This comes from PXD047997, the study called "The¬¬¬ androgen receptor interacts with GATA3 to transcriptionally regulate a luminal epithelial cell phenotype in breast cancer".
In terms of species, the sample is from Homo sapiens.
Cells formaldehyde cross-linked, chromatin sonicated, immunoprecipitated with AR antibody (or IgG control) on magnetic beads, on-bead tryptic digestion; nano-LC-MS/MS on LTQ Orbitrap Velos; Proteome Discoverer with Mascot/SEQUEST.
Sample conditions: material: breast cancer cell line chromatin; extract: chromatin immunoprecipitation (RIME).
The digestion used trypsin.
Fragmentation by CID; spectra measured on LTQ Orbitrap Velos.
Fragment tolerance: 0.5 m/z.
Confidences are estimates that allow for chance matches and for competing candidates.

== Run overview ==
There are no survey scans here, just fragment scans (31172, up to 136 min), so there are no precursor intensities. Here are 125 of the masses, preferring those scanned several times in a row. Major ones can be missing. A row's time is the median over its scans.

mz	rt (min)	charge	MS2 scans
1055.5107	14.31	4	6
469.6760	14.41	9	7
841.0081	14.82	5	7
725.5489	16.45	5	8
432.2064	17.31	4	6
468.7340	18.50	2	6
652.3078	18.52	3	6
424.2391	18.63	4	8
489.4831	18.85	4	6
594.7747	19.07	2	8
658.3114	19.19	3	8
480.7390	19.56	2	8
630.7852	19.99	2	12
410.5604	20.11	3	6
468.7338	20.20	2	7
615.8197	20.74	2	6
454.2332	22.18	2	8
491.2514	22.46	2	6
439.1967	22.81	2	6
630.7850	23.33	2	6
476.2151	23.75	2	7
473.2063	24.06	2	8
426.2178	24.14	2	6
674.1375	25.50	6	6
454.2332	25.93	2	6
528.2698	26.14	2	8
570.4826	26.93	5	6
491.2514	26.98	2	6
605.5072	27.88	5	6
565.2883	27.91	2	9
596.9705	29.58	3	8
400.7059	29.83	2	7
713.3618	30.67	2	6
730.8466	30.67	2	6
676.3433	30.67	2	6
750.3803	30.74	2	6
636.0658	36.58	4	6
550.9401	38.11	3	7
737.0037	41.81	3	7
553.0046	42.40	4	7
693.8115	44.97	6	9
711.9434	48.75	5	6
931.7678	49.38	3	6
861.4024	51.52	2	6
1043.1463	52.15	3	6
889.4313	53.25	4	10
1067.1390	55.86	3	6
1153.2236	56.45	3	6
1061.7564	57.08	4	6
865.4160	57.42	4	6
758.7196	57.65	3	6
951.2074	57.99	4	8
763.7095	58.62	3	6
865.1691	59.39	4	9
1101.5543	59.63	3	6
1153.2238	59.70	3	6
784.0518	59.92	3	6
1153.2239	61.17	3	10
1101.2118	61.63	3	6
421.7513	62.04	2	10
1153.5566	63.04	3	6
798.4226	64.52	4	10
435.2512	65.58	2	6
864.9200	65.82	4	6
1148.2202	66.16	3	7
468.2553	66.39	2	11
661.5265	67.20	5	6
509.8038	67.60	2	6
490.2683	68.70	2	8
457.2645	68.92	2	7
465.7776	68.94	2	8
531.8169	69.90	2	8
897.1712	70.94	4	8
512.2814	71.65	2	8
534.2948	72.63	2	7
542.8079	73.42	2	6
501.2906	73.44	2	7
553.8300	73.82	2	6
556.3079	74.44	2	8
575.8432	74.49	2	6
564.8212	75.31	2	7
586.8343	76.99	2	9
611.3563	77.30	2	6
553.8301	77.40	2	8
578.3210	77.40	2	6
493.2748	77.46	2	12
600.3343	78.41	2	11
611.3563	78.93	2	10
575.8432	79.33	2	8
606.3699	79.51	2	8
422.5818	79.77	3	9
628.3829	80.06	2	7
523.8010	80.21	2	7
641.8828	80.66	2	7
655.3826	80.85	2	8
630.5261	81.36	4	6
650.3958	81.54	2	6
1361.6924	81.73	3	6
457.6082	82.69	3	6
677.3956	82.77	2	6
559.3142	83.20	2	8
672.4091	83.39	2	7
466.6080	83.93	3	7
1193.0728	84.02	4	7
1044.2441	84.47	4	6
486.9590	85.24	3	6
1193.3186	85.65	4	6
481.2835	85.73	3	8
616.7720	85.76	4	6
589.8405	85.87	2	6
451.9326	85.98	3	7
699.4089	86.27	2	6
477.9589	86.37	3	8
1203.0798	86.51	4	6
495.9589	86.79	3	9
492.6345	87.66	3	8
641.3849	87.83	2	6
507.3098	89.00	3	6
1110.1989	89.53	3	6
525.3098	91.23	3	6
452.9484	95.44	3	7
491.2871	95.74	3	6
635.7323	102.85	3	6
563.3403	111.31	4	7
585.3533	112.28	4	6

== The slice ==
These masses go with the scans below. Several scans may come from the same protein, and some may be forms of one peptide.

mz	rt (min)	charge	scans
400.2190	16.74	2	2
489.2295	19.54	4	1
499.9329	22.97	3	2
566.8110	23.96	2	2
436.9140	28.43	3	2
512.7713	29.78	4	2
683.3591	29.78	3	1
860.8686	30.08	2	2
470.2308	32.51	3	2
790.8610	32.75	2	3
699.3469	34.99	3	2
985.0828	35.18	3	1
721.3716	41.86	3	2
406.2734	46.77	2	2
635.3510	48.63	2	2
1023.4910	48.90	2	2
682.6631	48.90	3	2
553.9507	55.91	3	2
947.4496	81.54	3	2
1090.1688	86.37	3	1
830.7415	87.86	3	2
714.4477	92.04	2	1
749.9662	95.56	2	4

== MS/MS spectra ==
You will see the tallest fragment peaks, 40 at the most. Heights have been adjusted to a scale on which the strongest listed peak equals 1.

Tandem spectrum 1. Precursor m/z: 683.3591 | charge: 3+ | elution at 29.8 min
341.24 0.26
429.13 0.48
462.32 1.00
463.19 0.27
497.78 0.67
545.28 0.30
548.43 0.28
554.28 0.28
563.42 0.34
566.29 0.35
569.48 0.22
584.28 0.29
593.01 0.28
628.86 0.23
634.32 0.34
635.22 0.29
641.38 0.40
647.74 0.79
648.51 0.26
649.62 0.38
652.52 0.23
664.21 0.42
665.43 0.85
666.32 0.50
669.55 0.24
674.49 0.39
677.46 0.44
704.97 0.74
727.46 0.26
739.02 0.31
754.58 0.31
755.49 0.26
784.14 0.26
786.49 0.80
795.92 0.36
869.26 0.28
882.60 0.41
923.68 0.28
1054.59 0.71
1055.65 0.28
Explained peaks:
y4 554.28
y5 641.38
y6 754.58
y7 882.60
y9 1054.59
y10^2 563.42
y15^3 569.48
b5 545.28
b7 786.49
b8^2 462.32
b9^2 497.78
b10^2 548.43
b11^2 584.28
b12^2 647.74
b16^2 869.26
b14-H2O^2 739.02
precursor-H2O^3 677.46
y9 isotope 1055.65
Assignment: RVSSDLQHATAQLSLEHR
Match probability: 0.99
Source protein: ETS domain-containing transcription factor ERF (ERF, P50548)

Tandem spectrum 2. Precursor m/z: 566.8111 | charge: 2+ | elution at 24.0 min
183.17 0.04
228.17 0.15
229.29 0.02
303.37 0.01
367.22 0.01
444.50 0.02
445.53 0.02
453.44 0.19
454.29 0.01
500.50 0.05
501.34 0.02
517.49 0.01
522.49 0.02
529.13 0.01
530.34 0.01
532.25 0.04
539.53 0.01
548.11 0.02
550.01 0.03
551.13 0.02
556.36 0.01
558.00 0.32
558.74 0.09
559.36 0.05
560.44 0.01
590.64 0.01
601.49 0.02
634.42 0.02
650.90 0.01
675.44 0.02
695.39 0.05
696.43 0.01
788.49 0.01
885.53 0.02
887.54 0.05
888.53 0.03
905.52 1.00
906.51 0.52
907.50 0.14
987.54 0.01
Explained peaks:
y4 532.25
y5 695.39
y7 905.52
y7^2 453.44
b2 228.17
b5 601.49
y7-H2O 887.54
precursor-H2O^2 558.00
precursor-NH3^2 558.74
y5 isotope 696.43
y7 isotope 906.51
Assignment: VKPIYFHTQ
Match probability: 0.99
Source protein: Androgen receptor (AR, P10275)

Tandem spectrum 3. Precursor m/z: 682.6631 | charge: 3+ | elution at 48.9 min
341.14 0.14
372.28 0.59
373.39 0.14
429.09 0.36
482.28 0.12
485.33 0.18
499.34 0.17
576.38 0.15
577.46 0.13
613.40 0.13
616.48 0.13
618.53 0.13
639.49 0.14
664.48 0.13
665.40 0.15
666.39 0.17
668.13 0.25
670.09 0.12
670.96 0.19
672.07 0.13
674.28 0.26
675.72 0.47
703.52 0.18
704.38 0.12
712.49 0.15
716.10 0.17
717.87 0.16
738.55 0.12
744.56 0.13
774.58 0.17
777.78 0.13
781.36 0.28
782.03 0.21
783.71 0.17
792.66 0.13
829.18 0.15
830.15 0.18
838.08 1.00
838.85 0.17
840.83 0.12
Explained peaks:
y3 372.28
y4 485.33
y5 616.48
y6 744.56
y12^2 668.13
y14^2 774.58
b5 499.34
b6 613.40
b7 712.49
b14^2 716.10
b15^2 781.36
b16^2 838.08
b5-NH3 482.28
y3 isotope 373.39
Assignment: GDVNLNVNMGSNSQMIPQK
Match probability: 0.90
Source protein: B-cell CLL/lymphoma 9 protein (BCL9, O00512)

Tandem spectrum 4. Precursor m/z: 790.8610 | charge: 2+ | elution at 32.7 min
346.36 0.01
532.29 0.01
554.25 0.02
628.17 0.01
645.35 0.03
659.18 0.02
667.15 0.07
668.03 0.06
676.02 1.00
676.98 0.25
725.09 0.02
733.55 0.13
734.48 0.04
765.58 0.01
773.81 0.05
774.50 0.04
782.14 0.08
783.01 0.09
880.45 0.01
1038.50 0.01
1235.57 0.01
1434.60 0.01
Explained peaks:
y6 645.35
b11^2 667.15
precursor-H2O^2 782.14
Assignment: KQCDWFQGDQPTK
Match probability: 0.90
Source protein: Collagen alpha-3(VI) chain (COL6A3, P12111)

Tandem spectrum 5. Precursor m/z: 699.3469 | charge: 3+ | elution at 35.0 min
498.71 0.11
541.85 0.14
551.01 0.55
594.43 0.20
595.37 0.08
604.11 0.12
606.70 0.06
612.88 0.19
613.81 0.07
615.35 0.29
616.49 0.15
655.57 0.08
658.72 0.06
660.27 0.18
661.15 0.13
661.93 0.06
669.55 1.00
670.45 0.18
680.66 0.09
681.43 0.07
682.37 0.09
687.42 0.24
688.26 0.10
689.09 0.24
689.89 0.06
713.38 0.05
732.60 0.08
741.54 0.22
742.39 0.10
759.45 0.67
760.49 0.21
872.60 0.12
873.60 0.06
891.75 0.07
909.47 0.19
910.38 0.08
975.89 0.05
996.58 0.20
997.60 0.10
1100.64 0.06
Explained peaks:
y6 615.35
y8 759.45
y9 872.60
y11 1100.64
y11^2 551.01
y12^2 594.43
y13^2 658.72
b6 682.37
b8 909.47
b9^2 498.71
b11^2 612.88
b12^2 669.55
y11-H2O^2 541.85
b13-H2O^2 689.09
b14-H2O^2 732.60
b14^2 or y8-H2O 741.54
y6 isotope 616.49
y8 isotope 760.49
y9 isotope 873.60
b8 isotope 910.38
Assignment: SPTMHQVQSPMLGSPSGNLK
Match probability: 0.90
Source protein: B-cell CLL/lymphoma 9 protein (BCL9, O00512)

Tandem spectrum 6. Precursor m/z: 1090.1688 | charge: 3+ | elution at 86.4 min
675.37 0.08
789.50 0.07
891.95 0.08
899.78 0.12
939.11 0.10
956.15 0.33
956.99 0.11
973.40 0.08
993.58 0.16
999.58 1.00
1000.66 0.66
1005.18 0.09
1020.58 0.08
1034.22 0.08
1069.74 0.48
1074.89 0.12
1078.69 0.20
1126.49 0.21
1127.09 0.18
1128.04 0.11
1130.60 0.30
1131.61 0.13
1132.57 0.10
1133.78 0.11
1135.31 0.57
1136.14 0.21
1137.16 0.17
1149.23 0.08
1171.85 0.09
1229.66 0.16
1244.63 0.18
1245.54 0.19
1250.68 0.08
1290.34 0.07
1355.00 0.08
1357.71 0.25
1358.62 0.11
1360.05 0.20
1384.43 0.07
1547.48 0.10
Explained peaks:
y19^2 1135.31
b8 999.58
b18^2 1130.60
b20^2 1245.54
Assignment: DVDFMYVELIQRCKQMFLTQ[Deamidated]TDTGDDR
Match probability: 0.20
Could also be: DVDFMYVELIQ[Deamidated]RCKQMFLTQTDTGDDR (0.10); DVDFMYVELIQRCKQ[Deamidated]MFLTQTDTGDDR (0.10)
Source protein: DNA-dependent protein kinase catalytic subunit (PRKDC, P78527), if the peptide is right

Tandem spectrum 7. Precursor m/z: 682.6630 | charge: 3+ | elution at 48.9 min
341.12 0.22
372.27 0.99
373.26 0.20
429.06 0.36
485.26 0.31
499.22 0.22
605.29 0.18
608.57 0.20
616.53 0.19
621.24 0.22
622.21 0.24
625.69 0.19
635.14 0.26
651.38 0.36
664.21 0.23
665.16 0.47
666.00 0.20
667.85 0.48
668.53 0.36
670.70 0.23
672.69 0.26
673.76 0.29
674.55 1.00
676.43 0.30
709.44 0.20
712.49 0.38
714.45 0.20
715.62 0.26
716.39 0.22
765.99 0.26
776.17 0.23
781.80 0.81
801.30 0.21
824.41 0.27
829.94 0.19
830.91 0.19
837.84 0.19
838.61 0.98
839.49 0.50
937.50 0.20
The same precursor as scan 3 and at about the same time. Recurring here: scan 3's b5, b7, b15^2, b16^2, y3, y4, y5 and y12^2.
Explained peaks:
y3 372.27
y4 485.26
y5 616.53
y12^2 667.85
y15^2 830.91
y17^2 937.50
b5 499.22
b7 712.49
b12^2 608.57
b15^2 781.80
b16^2 837.84
y3 isotope 373.26
Assignment: GDVNLNVNMGSNSQMIPQK
Match probability: 0.90
Source protein: B-cell CLL/lymphoma 9 protein (BCL9, O00512)

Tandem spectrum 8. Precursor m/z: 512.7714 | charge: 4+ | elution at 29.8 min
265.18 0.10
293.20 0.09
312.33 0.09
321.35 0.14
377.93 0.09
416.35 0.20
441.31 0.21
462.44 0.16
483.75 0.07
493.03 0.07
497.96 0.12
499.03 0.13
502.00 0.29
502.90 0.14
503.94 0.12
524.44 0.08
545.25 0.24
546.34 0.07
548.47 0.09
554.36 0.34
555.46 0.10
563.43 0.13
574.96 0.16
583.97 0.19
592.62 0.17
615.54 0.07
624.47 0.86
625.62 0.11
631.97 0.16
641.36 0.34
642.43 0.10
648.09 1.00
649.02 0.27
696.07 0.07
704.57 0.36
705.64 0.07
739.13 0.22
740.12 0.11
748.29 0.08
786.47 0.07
The same neutral mass as scan 1, at another charge and at about the same time. Shared peaks include scan 1's b8^2, b9^2, b10^2, b11^2, b12^2, y4, y5 and y10^2.
Explained peaks:
y2 312.33
y3 441.31
y4 554.36
y5 641.36
y6^2 377.93
y10^2 563.43
y11^2 631.97
b5 545.25
b7 786.47
b8^2 462.44
b9^2 497.96
b10^2 548.47
b11^2 583.97
b12^2 648.09
b13^2 704.57
b14^2 748.29
b11-H2O^2 574.96
b14-H2O^2 739.13
b5 isotope 546.34
y4 isotope 555.46
y5 isotope 642.43
Assignment: RVSSDLQHATAQLSLEHR
Match probability: 0.99
Source protein: ETS domain-containing transcription factor ERF (ERF, P50548)

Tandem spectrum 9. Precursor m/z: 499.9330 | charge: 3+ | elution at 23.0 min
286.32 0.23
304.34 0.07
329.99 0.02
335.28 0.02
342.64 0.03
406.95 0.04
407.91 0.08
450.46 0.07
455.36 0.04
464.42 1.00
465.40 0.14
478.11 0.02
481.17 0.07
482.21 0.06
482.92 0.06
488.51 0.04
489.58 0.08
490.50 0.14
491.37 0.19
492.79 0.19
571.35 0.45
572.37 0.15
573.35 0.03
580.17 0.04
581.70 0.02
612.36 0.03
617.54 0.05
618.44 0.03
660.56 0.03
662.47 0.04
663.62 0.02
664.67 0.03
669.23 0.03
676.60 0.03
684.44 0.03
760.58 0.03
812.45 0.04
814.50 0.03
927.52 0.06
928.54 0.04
Explained peaks:
y5 571.35
y5^2 286.32
y6 684.44
b5 481.17
b8 814.50
b8^2 407.91
b9 927.52
b9^2 464.42
b12^2 612.36
b13^2 676.60
y5 isotope 572.37
b9 isotope 928.54
Assignment: LRPGGSDMLPAQQK
Match probability: 0.99
Source protein: B-cell CLL/lymphoma 9 protein (BCL9, O00512)

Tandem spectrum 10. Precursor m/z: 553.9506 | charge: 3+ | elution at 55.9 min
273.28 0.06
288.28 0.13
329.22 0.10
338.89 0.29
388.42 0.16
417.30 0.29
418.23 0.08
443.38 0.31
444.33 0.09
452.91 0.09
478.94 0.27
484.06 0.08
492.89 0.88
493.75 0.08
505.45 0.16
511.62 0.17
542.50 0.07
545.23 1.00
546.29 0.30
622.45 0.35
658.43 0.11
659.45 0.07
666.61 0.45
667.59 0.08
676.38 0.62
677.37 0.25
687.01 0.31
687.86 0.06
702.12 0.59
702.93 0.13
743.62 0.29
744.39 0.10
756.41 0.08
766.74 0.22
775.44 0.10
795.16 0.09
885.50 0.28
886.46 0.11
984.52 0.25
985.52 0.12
Explained peaks:
y2 288.28
y3 417.30
y4 545.23
y4^2 273.28
y5 676.38
y5^2 338.89
y6 775.44
y6^2 388.42
y7^2 452.91
y11^2 666.61
y12^2 702.12
y13^2 766.74
y13^3 511.62
y14^2 795.16
b4 329.22
b8 756.41
b9 885.50
b9^2 443.38
b10 984.52
b10^2 492.89
b12^2 622.45
b13^2 687.01
b14^2 743.62
y3 isotope 418.23
y4 isotope 546.29
y5 isotope 677.37
b9 isotope 886.46
b10 isotope 985.52
Assignment: AGEAGKLEEVMQELR
Match probability: 0.99
Source protein: Coronin-1B (CORO1B, Q9BR76)

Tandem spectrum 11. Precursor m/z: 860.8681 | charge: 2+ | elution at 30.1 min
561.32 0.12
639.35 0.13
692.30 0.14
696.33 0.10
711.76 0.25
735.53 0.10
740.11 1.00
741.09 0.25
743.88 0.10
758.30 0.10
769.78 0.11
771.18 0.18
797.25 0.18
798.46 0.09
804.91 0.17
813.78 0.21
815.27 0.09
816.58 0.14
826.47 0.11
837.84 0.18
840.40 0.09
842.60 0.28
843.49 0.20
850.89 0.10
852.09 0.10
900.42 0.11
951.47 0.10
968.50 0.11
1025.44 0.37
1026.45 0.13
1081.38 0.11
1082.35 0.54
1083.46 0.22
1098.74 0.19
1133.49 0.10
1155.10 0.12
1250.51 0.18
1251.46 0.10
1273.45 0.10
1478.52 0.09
Explained peaks:
y6 692.30
y8 968.50
y9 1025.44
y10 1082.35
y12 1250.51
y16 1478.52
y16^2 740.11
b8 639.35
b9 696.33
b11 900.42
b14 1273.45
y9 isotope 1026.45
y10 isotope 1083.46
y12 isotope 1251.46
Assignment: LEGGGGPAGGFEDEGEDK
Match probability: 0.99
Source protein: ETS domain-containing transcription factor ERF (ERF, P50548)

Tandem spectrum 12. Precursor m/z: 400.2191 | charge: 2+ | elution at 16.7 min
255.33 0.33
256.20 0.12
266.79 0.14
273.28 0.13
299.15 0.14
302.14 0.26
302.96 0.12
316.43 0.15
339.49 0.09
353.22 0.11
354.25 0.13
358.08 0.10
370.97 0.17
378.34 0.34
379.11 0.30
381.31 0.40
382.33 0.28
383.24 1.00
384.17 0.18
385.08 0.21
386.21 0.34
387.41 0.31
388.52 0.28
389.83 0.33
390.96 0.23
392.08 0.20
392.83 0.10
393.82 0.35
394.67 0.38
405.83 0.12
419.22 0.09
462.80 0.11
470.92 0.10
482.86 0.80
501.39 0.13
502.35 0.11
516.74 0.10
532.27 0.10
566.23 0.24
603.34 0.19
Explained peaks:
y4 419.22
b4 381.31
b6 566.23
Assignment: ILGPQGNT
Match probability: 0.40
Source protein: KH domain-containing, RNA-binding, signal transduction-associated protein 1 (KHDRBS1, Q07666), if the peptide is right

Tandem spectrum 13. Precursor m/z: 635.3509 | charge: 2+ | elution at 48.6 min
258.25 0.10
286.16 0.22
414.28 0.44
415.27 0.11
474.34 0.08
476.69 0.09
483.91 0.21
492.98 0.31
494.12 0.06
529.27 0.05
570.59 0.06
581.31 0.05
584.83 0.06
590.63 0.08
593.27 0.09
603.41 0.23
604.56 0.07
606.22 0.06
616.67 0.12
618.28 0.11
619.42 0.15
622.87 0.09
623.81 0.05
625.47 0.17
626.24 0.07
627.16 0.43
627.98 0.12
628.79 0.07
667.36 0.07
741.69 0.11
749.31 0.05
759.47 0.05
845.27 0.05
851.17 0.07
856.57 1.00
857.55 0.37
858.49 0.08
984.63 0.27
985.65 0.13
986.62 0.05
Explained peaks:
y4 474.34
y5 603.41
y7 759.47
y8 856.57
y9 984.63
y9^2 492.98
b2 286.16
b3 414.28
b6 667.36
y9-H2O^2 483.91
a2 258.25
b3 isotope 415.27
y5 isotope 604.56
y8 isotope 857.55
y9 isotope 985.65
Assignment: WVQPGVELSVR
Match probability: 0.99
Source protein: Mitogen-activated protein kinase-binding protein 1 (MAPKBP1, O60336)

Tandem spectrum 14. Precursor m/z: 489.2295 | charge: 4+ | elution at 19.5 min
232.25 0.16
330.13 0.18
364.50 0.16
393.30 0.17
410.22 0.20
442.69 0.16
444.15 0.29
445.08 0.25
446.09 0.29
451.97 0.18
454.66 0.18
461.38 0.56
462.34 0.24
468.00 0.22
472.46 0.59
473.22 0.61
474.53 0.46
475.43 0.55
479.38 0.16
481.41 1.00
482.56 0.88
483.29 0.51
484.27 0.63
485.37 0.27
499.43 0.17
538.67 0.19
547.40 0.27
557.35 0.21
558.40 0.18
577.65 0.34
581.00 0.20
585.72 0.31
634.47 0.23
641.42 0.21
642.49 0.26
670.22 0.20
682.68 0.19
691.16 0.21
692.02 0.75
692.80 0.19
Explained peaks: no ion series assigned
Assignment: no confident match

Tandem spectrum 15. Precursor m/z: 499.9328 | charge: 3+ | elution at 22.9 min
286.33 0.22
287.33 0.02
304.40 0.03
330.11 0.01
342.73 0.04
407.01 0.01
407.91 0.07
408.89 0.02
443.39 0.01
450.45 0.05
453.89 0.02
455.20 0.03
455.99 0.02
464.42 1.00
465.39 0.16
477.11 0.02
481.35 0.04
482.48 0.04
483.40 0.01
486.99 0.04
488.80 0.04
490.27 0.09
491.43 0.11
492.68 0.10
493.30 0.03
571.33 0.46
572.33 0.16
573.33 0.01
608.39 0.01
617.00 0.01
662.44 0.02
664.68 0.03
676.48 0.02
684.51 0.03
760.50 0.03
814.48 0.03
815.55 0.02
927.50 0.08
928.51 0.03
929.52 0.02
The same precursor as scan 9 and at about the same time. Shared peaks include scan 9's b8, b8^2, b9, b9^2, b13^2, y5, y5^2 and y6.
Explained peaks:
y5 571.33
y5^2 286.33
y6 684.51
b5 481.35
b8 814.48
b8^2 407.91
b9 927.50
b9^2 464.42
b13^2 676.48
y5 isotope 572.33
b9 isotope 928.51
Assignment: LRPGGSDMLPAQQK
Match probability: 0.90
Source protein: B-cell CLL/lymphoma 9 protein (BCL9, O00512)

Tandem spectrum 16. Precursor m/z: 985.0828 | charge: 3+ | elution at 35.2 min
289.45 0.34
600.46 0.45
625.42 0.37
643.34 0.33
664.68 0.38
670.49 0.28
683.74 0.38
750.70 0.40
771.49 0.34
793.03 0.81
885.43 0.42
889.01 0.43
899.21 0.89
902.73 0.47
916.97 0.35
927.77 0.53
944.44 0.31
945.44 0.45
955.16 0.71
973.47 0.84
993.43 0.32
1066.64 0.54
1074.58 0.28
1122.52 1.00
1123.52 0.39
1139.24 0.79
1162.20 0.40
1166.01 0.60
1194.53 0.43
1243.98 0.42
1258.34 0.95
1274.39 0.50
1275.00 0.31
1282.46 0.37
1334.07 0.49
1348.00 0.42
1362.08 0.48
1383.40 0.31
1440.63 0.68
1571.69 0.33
Explained peaks:
y15^2 643.34
y19 1571.69
y23^2 973.47
y29^2 1274.39
y30^2 1348.00
y30^3 899.21
b21^2 993.43
b27^2 1194.53
y14 or b12 1122.52
Assignment: SGNFGGSRNMGGPYGGGN[Deamidated]YGPGGSGGSGGYGGR
Match probability: 0.35
Could also be: SGNFGGSRN[Deamidated]MGGPYGGGNYGPGGSGGSGGYGGR (0.30); SGN[Deamidated]FGGSRNMGGPYGGGNYGPGGSGGSGGYGGR (0.05)
Source protein: Heterogeneous nuclear ribonucleoproteins A2/B1 (HNRNPA2B1, P22626), if the peptide is right

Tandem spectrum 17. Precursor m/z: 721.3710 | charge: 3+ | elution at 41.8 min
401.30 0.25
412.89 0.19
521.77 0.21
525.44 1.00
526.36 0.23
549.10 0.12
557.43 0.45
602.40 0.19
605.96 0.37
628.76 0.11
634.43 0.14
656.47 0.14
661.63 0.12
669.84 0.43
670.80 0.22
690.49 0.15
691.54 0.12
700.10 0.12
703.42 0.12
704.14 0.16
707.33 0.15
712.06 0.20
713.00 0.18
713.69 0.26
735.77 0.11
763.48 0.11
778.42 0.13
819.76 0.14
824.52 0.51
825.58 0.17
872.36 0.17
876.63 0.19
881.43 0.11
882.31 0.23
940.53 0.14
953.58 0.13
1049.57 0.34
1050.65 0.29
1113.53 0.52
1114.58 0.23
Explained peaks:
y3 401.30
y7 824.52
y10 1049.57
y10^2 525.44
y15^2 704.14
b10^2 521.77
b11 1113.53
b11^2 557.43
b12^2 605.96
b13^2 634.43
b14^2 669.84
b18^2 881.43
y7 isotope 825.58
y10 isotope 1050.65
b11 isotope 1114.58
Assignment: QHFETLASGAAPGAPVQVPER
Match probability: 0.90
Source protein: Mitogen-activated protein kinase-binding protein 1 (MAPKBP1, O60336)

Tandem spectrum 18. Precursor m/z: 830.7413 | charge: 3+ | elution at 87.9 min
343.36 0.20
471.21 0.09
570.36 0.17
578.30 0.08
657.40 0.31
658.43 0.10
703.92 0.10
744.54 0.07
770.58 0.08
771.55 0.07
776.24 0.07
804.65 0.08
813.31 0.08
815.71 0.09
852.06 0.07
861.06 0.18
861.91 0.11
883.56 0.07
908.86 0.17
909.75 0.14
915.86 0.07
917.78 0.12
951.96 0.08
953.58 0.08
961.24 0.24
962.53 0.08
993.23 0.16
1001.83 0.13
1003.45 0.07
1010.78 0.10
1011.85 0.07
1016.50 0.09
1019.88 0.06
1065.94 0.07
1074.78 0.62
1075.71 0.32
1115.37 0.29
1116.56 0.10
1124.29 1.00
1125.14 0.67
Explained peaks:
y3 343.36
y4 471.21
y5 570.36
y6 657.40
y7 770.58
y8 883.56
b14^2 804.65
b15^2 861.06
b16^2 917.78
b17^2 961.24
b18^2 1010.78
b19^2 1074.78
b20^2 1124.29
b15-H2O^2 852.06
b17-H2O^2 951.96
y6 isotope 658.43
Assignment: SHMVSVDFPEMM[Oxidation]AEIISVQVPK
Match probability: 0.40
Could also be: SHMVSVDFPEM[Oxidation]MAEIISVQVPK (0.30); SHM[Oxidation]VSVDFPEMMAEIISVQVPK (0.20)
Source protein: Androgen receptor (AR, P10275)

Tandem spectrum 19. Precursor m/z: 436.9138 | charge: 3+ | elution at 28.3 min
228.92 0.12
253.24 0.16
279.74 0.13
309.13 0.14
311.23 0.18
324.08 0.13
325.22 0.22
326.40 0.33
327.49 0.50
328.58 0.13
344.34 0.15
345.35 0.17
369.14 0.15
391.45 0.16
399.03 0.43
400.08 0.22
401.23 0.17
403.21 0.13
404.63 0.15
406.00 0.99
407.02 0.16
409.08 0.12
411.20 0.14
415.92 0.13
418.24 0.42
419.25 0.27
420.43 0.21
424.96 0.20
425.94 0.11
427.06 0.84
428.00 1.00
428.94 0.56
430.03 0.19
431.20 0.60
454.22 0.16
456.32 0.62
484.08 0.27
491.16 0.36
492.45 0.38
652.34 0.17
Explained peaks:
y3 369.14
y8^2 406.00
y10^2 492.45
b3 326.40
precursor-H2O^3 431.20
Assignment: LVLTAVDGGNPPR
Match probability: 0.75
Source protein: Protocadherin gamma-C4 (PCDHGC4, Q9Y5F7), if the peptide is right

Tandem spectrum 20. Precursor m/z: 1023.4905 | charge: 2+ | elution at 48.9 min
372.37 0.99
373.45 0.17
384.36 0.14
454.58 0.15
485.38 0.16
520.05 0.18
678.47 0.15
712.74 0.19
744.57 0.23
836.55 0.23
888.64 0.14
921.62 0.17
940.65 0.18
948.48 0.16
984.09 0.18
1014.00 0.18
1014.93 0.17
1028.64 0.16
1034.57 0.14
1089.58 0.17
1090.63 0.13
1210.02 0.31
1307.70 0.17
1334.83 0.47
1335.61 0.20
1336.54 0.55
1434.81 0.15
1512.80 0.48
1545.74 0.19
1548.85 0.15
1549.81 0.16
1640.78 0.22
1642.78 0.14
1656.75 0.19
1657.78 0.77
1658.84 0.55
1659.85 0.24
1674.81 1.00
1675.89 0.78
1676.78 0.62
The same neutral mass as scan 7, in a different charge state and at about the same time. The peaks in common include scan 7's b7, y3 and y4.
Explained peaks:
y3 372.37
y4 485.38
y6 744.57
y10 1089.58
y12 1334.83
b7 712.74
b16 1674.81
b9-NH3 940.65
b16-H2O 1656.75
b16-NH3 1657.78
y3 isotope 373.45
y10 isotope 1090.63
b16-NH3 isotope 1658.84
b16 isotope 1675.89
Assignment: GDVNLNVNMGSNSQMIPQK
Match probability: 0.90
Source protein: B-cell CLL/lymphoma 9 protein (BCL9, O00512)

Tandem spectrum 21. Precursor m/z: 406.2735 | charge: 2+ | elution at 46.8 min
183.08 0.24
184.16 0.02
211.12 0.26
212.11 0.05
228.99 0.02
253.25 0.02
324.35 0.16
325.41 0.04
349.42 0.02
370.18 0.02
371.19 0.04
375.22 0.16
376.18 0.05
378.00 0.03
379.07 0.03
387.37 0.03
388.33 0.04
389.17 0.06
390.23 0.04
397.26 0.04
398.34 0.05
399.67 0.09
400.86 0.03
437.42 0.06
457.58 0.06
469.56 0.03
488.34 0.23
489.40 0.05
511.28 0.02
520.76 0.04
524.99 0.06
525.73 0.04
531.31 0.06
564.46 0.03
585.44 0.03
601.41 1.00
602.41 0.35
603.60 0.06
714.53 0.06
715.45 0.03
Explained peaks:
y3 375.22
y4 488.34
y5 601.41
y6 714.53
b2 211.12
b3 324.35
b4 437.42
a2 183.08
y3 isotope 376.18
y4 isotope 489.40
y5 isotope 602.41
y6 isotope 715.45
Assignment: PILISLR
Match probability: 0.90
Source protein: Coronin-1B (CORO1B, Q9BR76) (or a close relative)

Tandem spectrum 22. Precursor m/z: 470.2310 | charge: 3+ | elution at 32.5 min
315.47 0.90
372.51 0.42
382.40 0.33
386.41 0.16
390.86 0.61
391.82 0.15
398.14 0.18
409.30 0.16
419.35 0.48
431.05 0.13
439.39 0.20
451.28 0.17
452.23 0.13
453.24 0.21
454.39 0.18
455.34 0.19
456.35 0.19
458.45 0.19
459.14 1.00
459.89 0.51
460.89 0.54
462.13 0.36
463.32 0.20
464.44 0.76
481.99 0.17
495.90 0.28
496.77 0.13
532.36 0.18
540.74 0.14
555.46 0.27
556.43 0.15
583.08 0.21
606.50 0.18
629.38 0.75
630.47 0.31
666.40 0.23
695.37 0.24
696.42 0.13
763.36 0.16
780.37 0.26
Explained peaks:
y3 419.35
y4 532.36
y5 629.38
y5^2 315.47
y6^2 372.51
b3 398.14
b6 666.40
b7 780.37
b7^2 390.86
b8^2 439.39
b9^2 495.90
precursor-H2O^3 464.44
y5 isotope 630.47
Assignment: HMEPGNNPIFPR
Match probability: 0.90
Source protein: B-cell CLL/lymphoma 9 protein (BCL9, O00512)

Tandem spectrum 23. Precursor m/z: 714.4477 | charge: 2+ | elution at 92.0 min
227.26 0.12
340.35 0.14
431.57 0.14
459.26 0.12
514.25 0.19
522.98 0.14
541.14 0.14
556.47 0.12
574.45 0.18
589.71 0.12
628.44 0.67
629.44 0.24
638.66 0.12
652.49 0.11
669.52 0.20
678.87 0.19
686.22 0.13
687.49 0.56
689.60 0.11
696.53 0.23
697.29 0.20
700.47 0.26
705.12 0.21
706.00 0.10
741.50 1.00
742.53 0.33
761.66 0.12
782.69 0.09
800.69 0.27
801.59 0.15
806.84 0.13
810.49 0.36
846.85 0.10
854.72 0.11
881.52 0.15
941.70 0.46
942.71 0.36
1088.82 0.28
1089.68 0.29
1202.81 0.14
Explained peaks:
y6 628.44
y7 741.50
y8 854.72
y9 941.70
y10 1088.82
b2 227.26
b3 340.35
b5 574.45
b6 687.49
b7 800.69
b5-H2O 556.47
b6-H2O 669.52
b7-H2O 782.69
y6 isotope 629.44
y7 isotope 742.53
b7 isotope 801.59
Assignment: LLLFSIIPVDGLK
Match probability: 0.99
Source protein: Androgen receptor (AR, P10275)

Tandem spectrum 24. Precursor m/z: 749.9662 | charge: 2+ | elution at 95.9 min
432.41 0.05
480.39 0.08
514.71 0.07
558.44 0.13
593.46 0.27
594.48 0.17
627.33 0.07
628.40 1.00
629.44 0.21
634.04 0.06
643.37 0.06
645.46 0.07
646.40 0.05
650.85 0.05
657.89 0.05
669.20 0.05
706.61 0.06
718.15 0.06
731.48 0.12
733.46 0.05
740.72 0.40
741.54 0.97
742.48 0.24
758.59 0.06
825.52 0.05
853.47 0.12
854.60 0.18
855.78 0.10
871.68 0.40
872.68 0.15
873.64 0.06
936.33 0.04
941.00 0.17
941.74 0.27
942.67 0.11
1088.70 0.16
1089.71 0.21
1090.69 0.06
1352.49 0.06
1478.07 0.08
Relative to scan 23, the neutral mass is about 71.04 Da heavier. Shared peaks include that scan's y6, y7, y8, y9 and y10. Moved by the same mass: scan 23's b5 to 645.46 (b6 here), b6 to 758.59 (b7 here), b7 to 871.68 (b8 here).
Explained peaks:
y4 432.41
y6 628.40
y7 741.54
y8 854.60
y9 941.74
y10 1088.70
y12^2 657.89
b5 558.44
b6 645.46
b7 758.59
b8 871.68
b6-H2O 627.33
b8-H2O 853.47
precursor-H2O^2 740.72
y6 isotope 629.44
y7 isotope 742.48
y8 isotope 855.78
b8 isotope 872.68
y9 isotope 942.67
Assignment: ALLLFSIIPVDGLK
Match probability: 0.99
Source protein: Androgen receptor (AR, P10275)

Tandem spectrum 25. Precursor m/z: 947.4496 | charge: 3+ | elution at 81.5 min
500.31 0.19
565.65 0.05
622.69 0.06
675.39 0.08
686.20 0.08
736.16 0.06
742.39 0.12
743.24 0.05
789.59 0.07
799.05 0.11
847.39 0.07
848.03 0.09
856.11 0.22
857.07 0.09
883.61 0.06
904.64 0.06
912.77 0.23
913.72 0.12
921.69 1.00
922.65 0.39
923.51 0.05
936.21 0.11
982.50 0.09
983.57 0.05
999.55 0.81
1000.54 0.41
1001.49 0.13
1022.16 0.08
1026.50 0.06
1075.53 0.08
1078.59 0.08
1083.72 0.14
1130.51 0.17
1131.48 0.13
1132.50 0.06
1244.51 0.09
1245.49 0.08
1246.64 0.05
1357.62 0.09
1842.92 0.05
Explained peaks: no ion series assigned
Assignment: no reliable match

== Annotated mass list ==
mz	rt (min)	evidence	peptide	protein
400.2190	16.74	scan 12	ILGPQGNT (only a guess)	KHDRBS1, if the peptide is right
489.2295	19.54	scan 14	unknown	-
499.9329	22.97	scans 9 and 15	LRPGGSDMLPAQQK	BCL9
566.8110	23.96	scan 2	VKPIYFHTQ	AR
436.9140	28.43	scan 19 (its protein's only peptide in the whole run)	LVLTAVDGGNPPR (uncertain)	PCDHGC4, if the peptide is right (rests on one peptide)
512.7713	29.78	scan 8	RVSSDLQHATAQLSLEHR	ERF
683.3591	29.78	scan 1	RVSSDLQHATAQLSLEHR	ERF
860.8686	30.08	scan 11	LEGGGGPAGGFEDEGEDK	ERF
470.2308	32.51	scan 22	HMEPGNNPIFPR	BCL9
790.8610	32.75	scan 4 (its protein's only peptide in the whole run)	KQCDWFQGDQPTK	COL6A3 (rests on one peptide)
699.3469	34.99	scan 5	SPTMHQVQSPMLGSPSGNLK	BCL9
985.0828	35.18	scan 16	SGNFGGSRNMGGPYGGGN[Deamidated]YGPGGSGGSGGYGGR (only a guess)	HNRNPA2B1, if the peptide is right
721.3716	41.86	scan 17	QHFETLASGAAPGAPVQVPER	MAPKBP1
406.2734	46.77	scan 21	PILISLR	CORO1B (or a close relative)
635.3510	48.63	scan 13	WVQPGVELSVR	MAPKBP1
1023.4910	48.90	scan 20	GDVNLNVNMGSNSQMIPQK	BCL9
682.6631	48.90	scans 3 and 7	GDVNLNVNMGSNSQMIPQK	BCL9
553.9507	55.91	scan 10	AGEAGKLEEVMQELR	CORO1B
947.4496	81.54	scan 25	unknown	-
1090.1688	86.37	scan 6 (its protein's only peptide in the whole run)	DVDFMYVELIQRCKQMFLTQ[Deamidated]TDTGDDR (only a guess)	PRKDC, if the peptide is right (rests on one peptide)
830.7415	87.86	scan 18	SHMVSVDFPEMM[Oxidation]AEIISVQVPK (site uncertain)	AR
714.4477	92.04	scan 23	LLLFSIIPVDGLK	AR
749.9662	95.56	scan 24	ALLLFSIIPVDGLK	AR

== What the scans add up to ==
- Scans 1, 8 and 11: 2 peptides of ETS domain-containing transcription factor ERF (ERF, P50548). These scans cover residues 494-511 and 529-546 of its 548 residues.
- Scans 2, 18, 23 and 24: 4 peptides of Androgen receptor (AR, P10275). These scans cover residues 810-823, 885-906 and 912-920 of its 920 residues.
- Scans 3, 5, 7, 9, 15, 20 and 22: 4 peptides of B-cell CLL/lymphoma 9 protein (BCL9, O00512). These scans cover residues 668-679, 718-736, 750-763 and 865-884 of its 1426 residues.
- Scans 10 and 21: 2 peptides of Coronin-1B (CORO1B, Q9BR76). These scans cover residues 387-393 and 447-461 of its 489 residues. 1 of the peptides could also come from a close relative.
- Scans 13 and 17: 2 peptides of Mitogen-activated protein kinase-binding protein 1 (MAPKBP1, O60336). These scans cover residues 857-867 and 1071-1091 of its 1514 residues.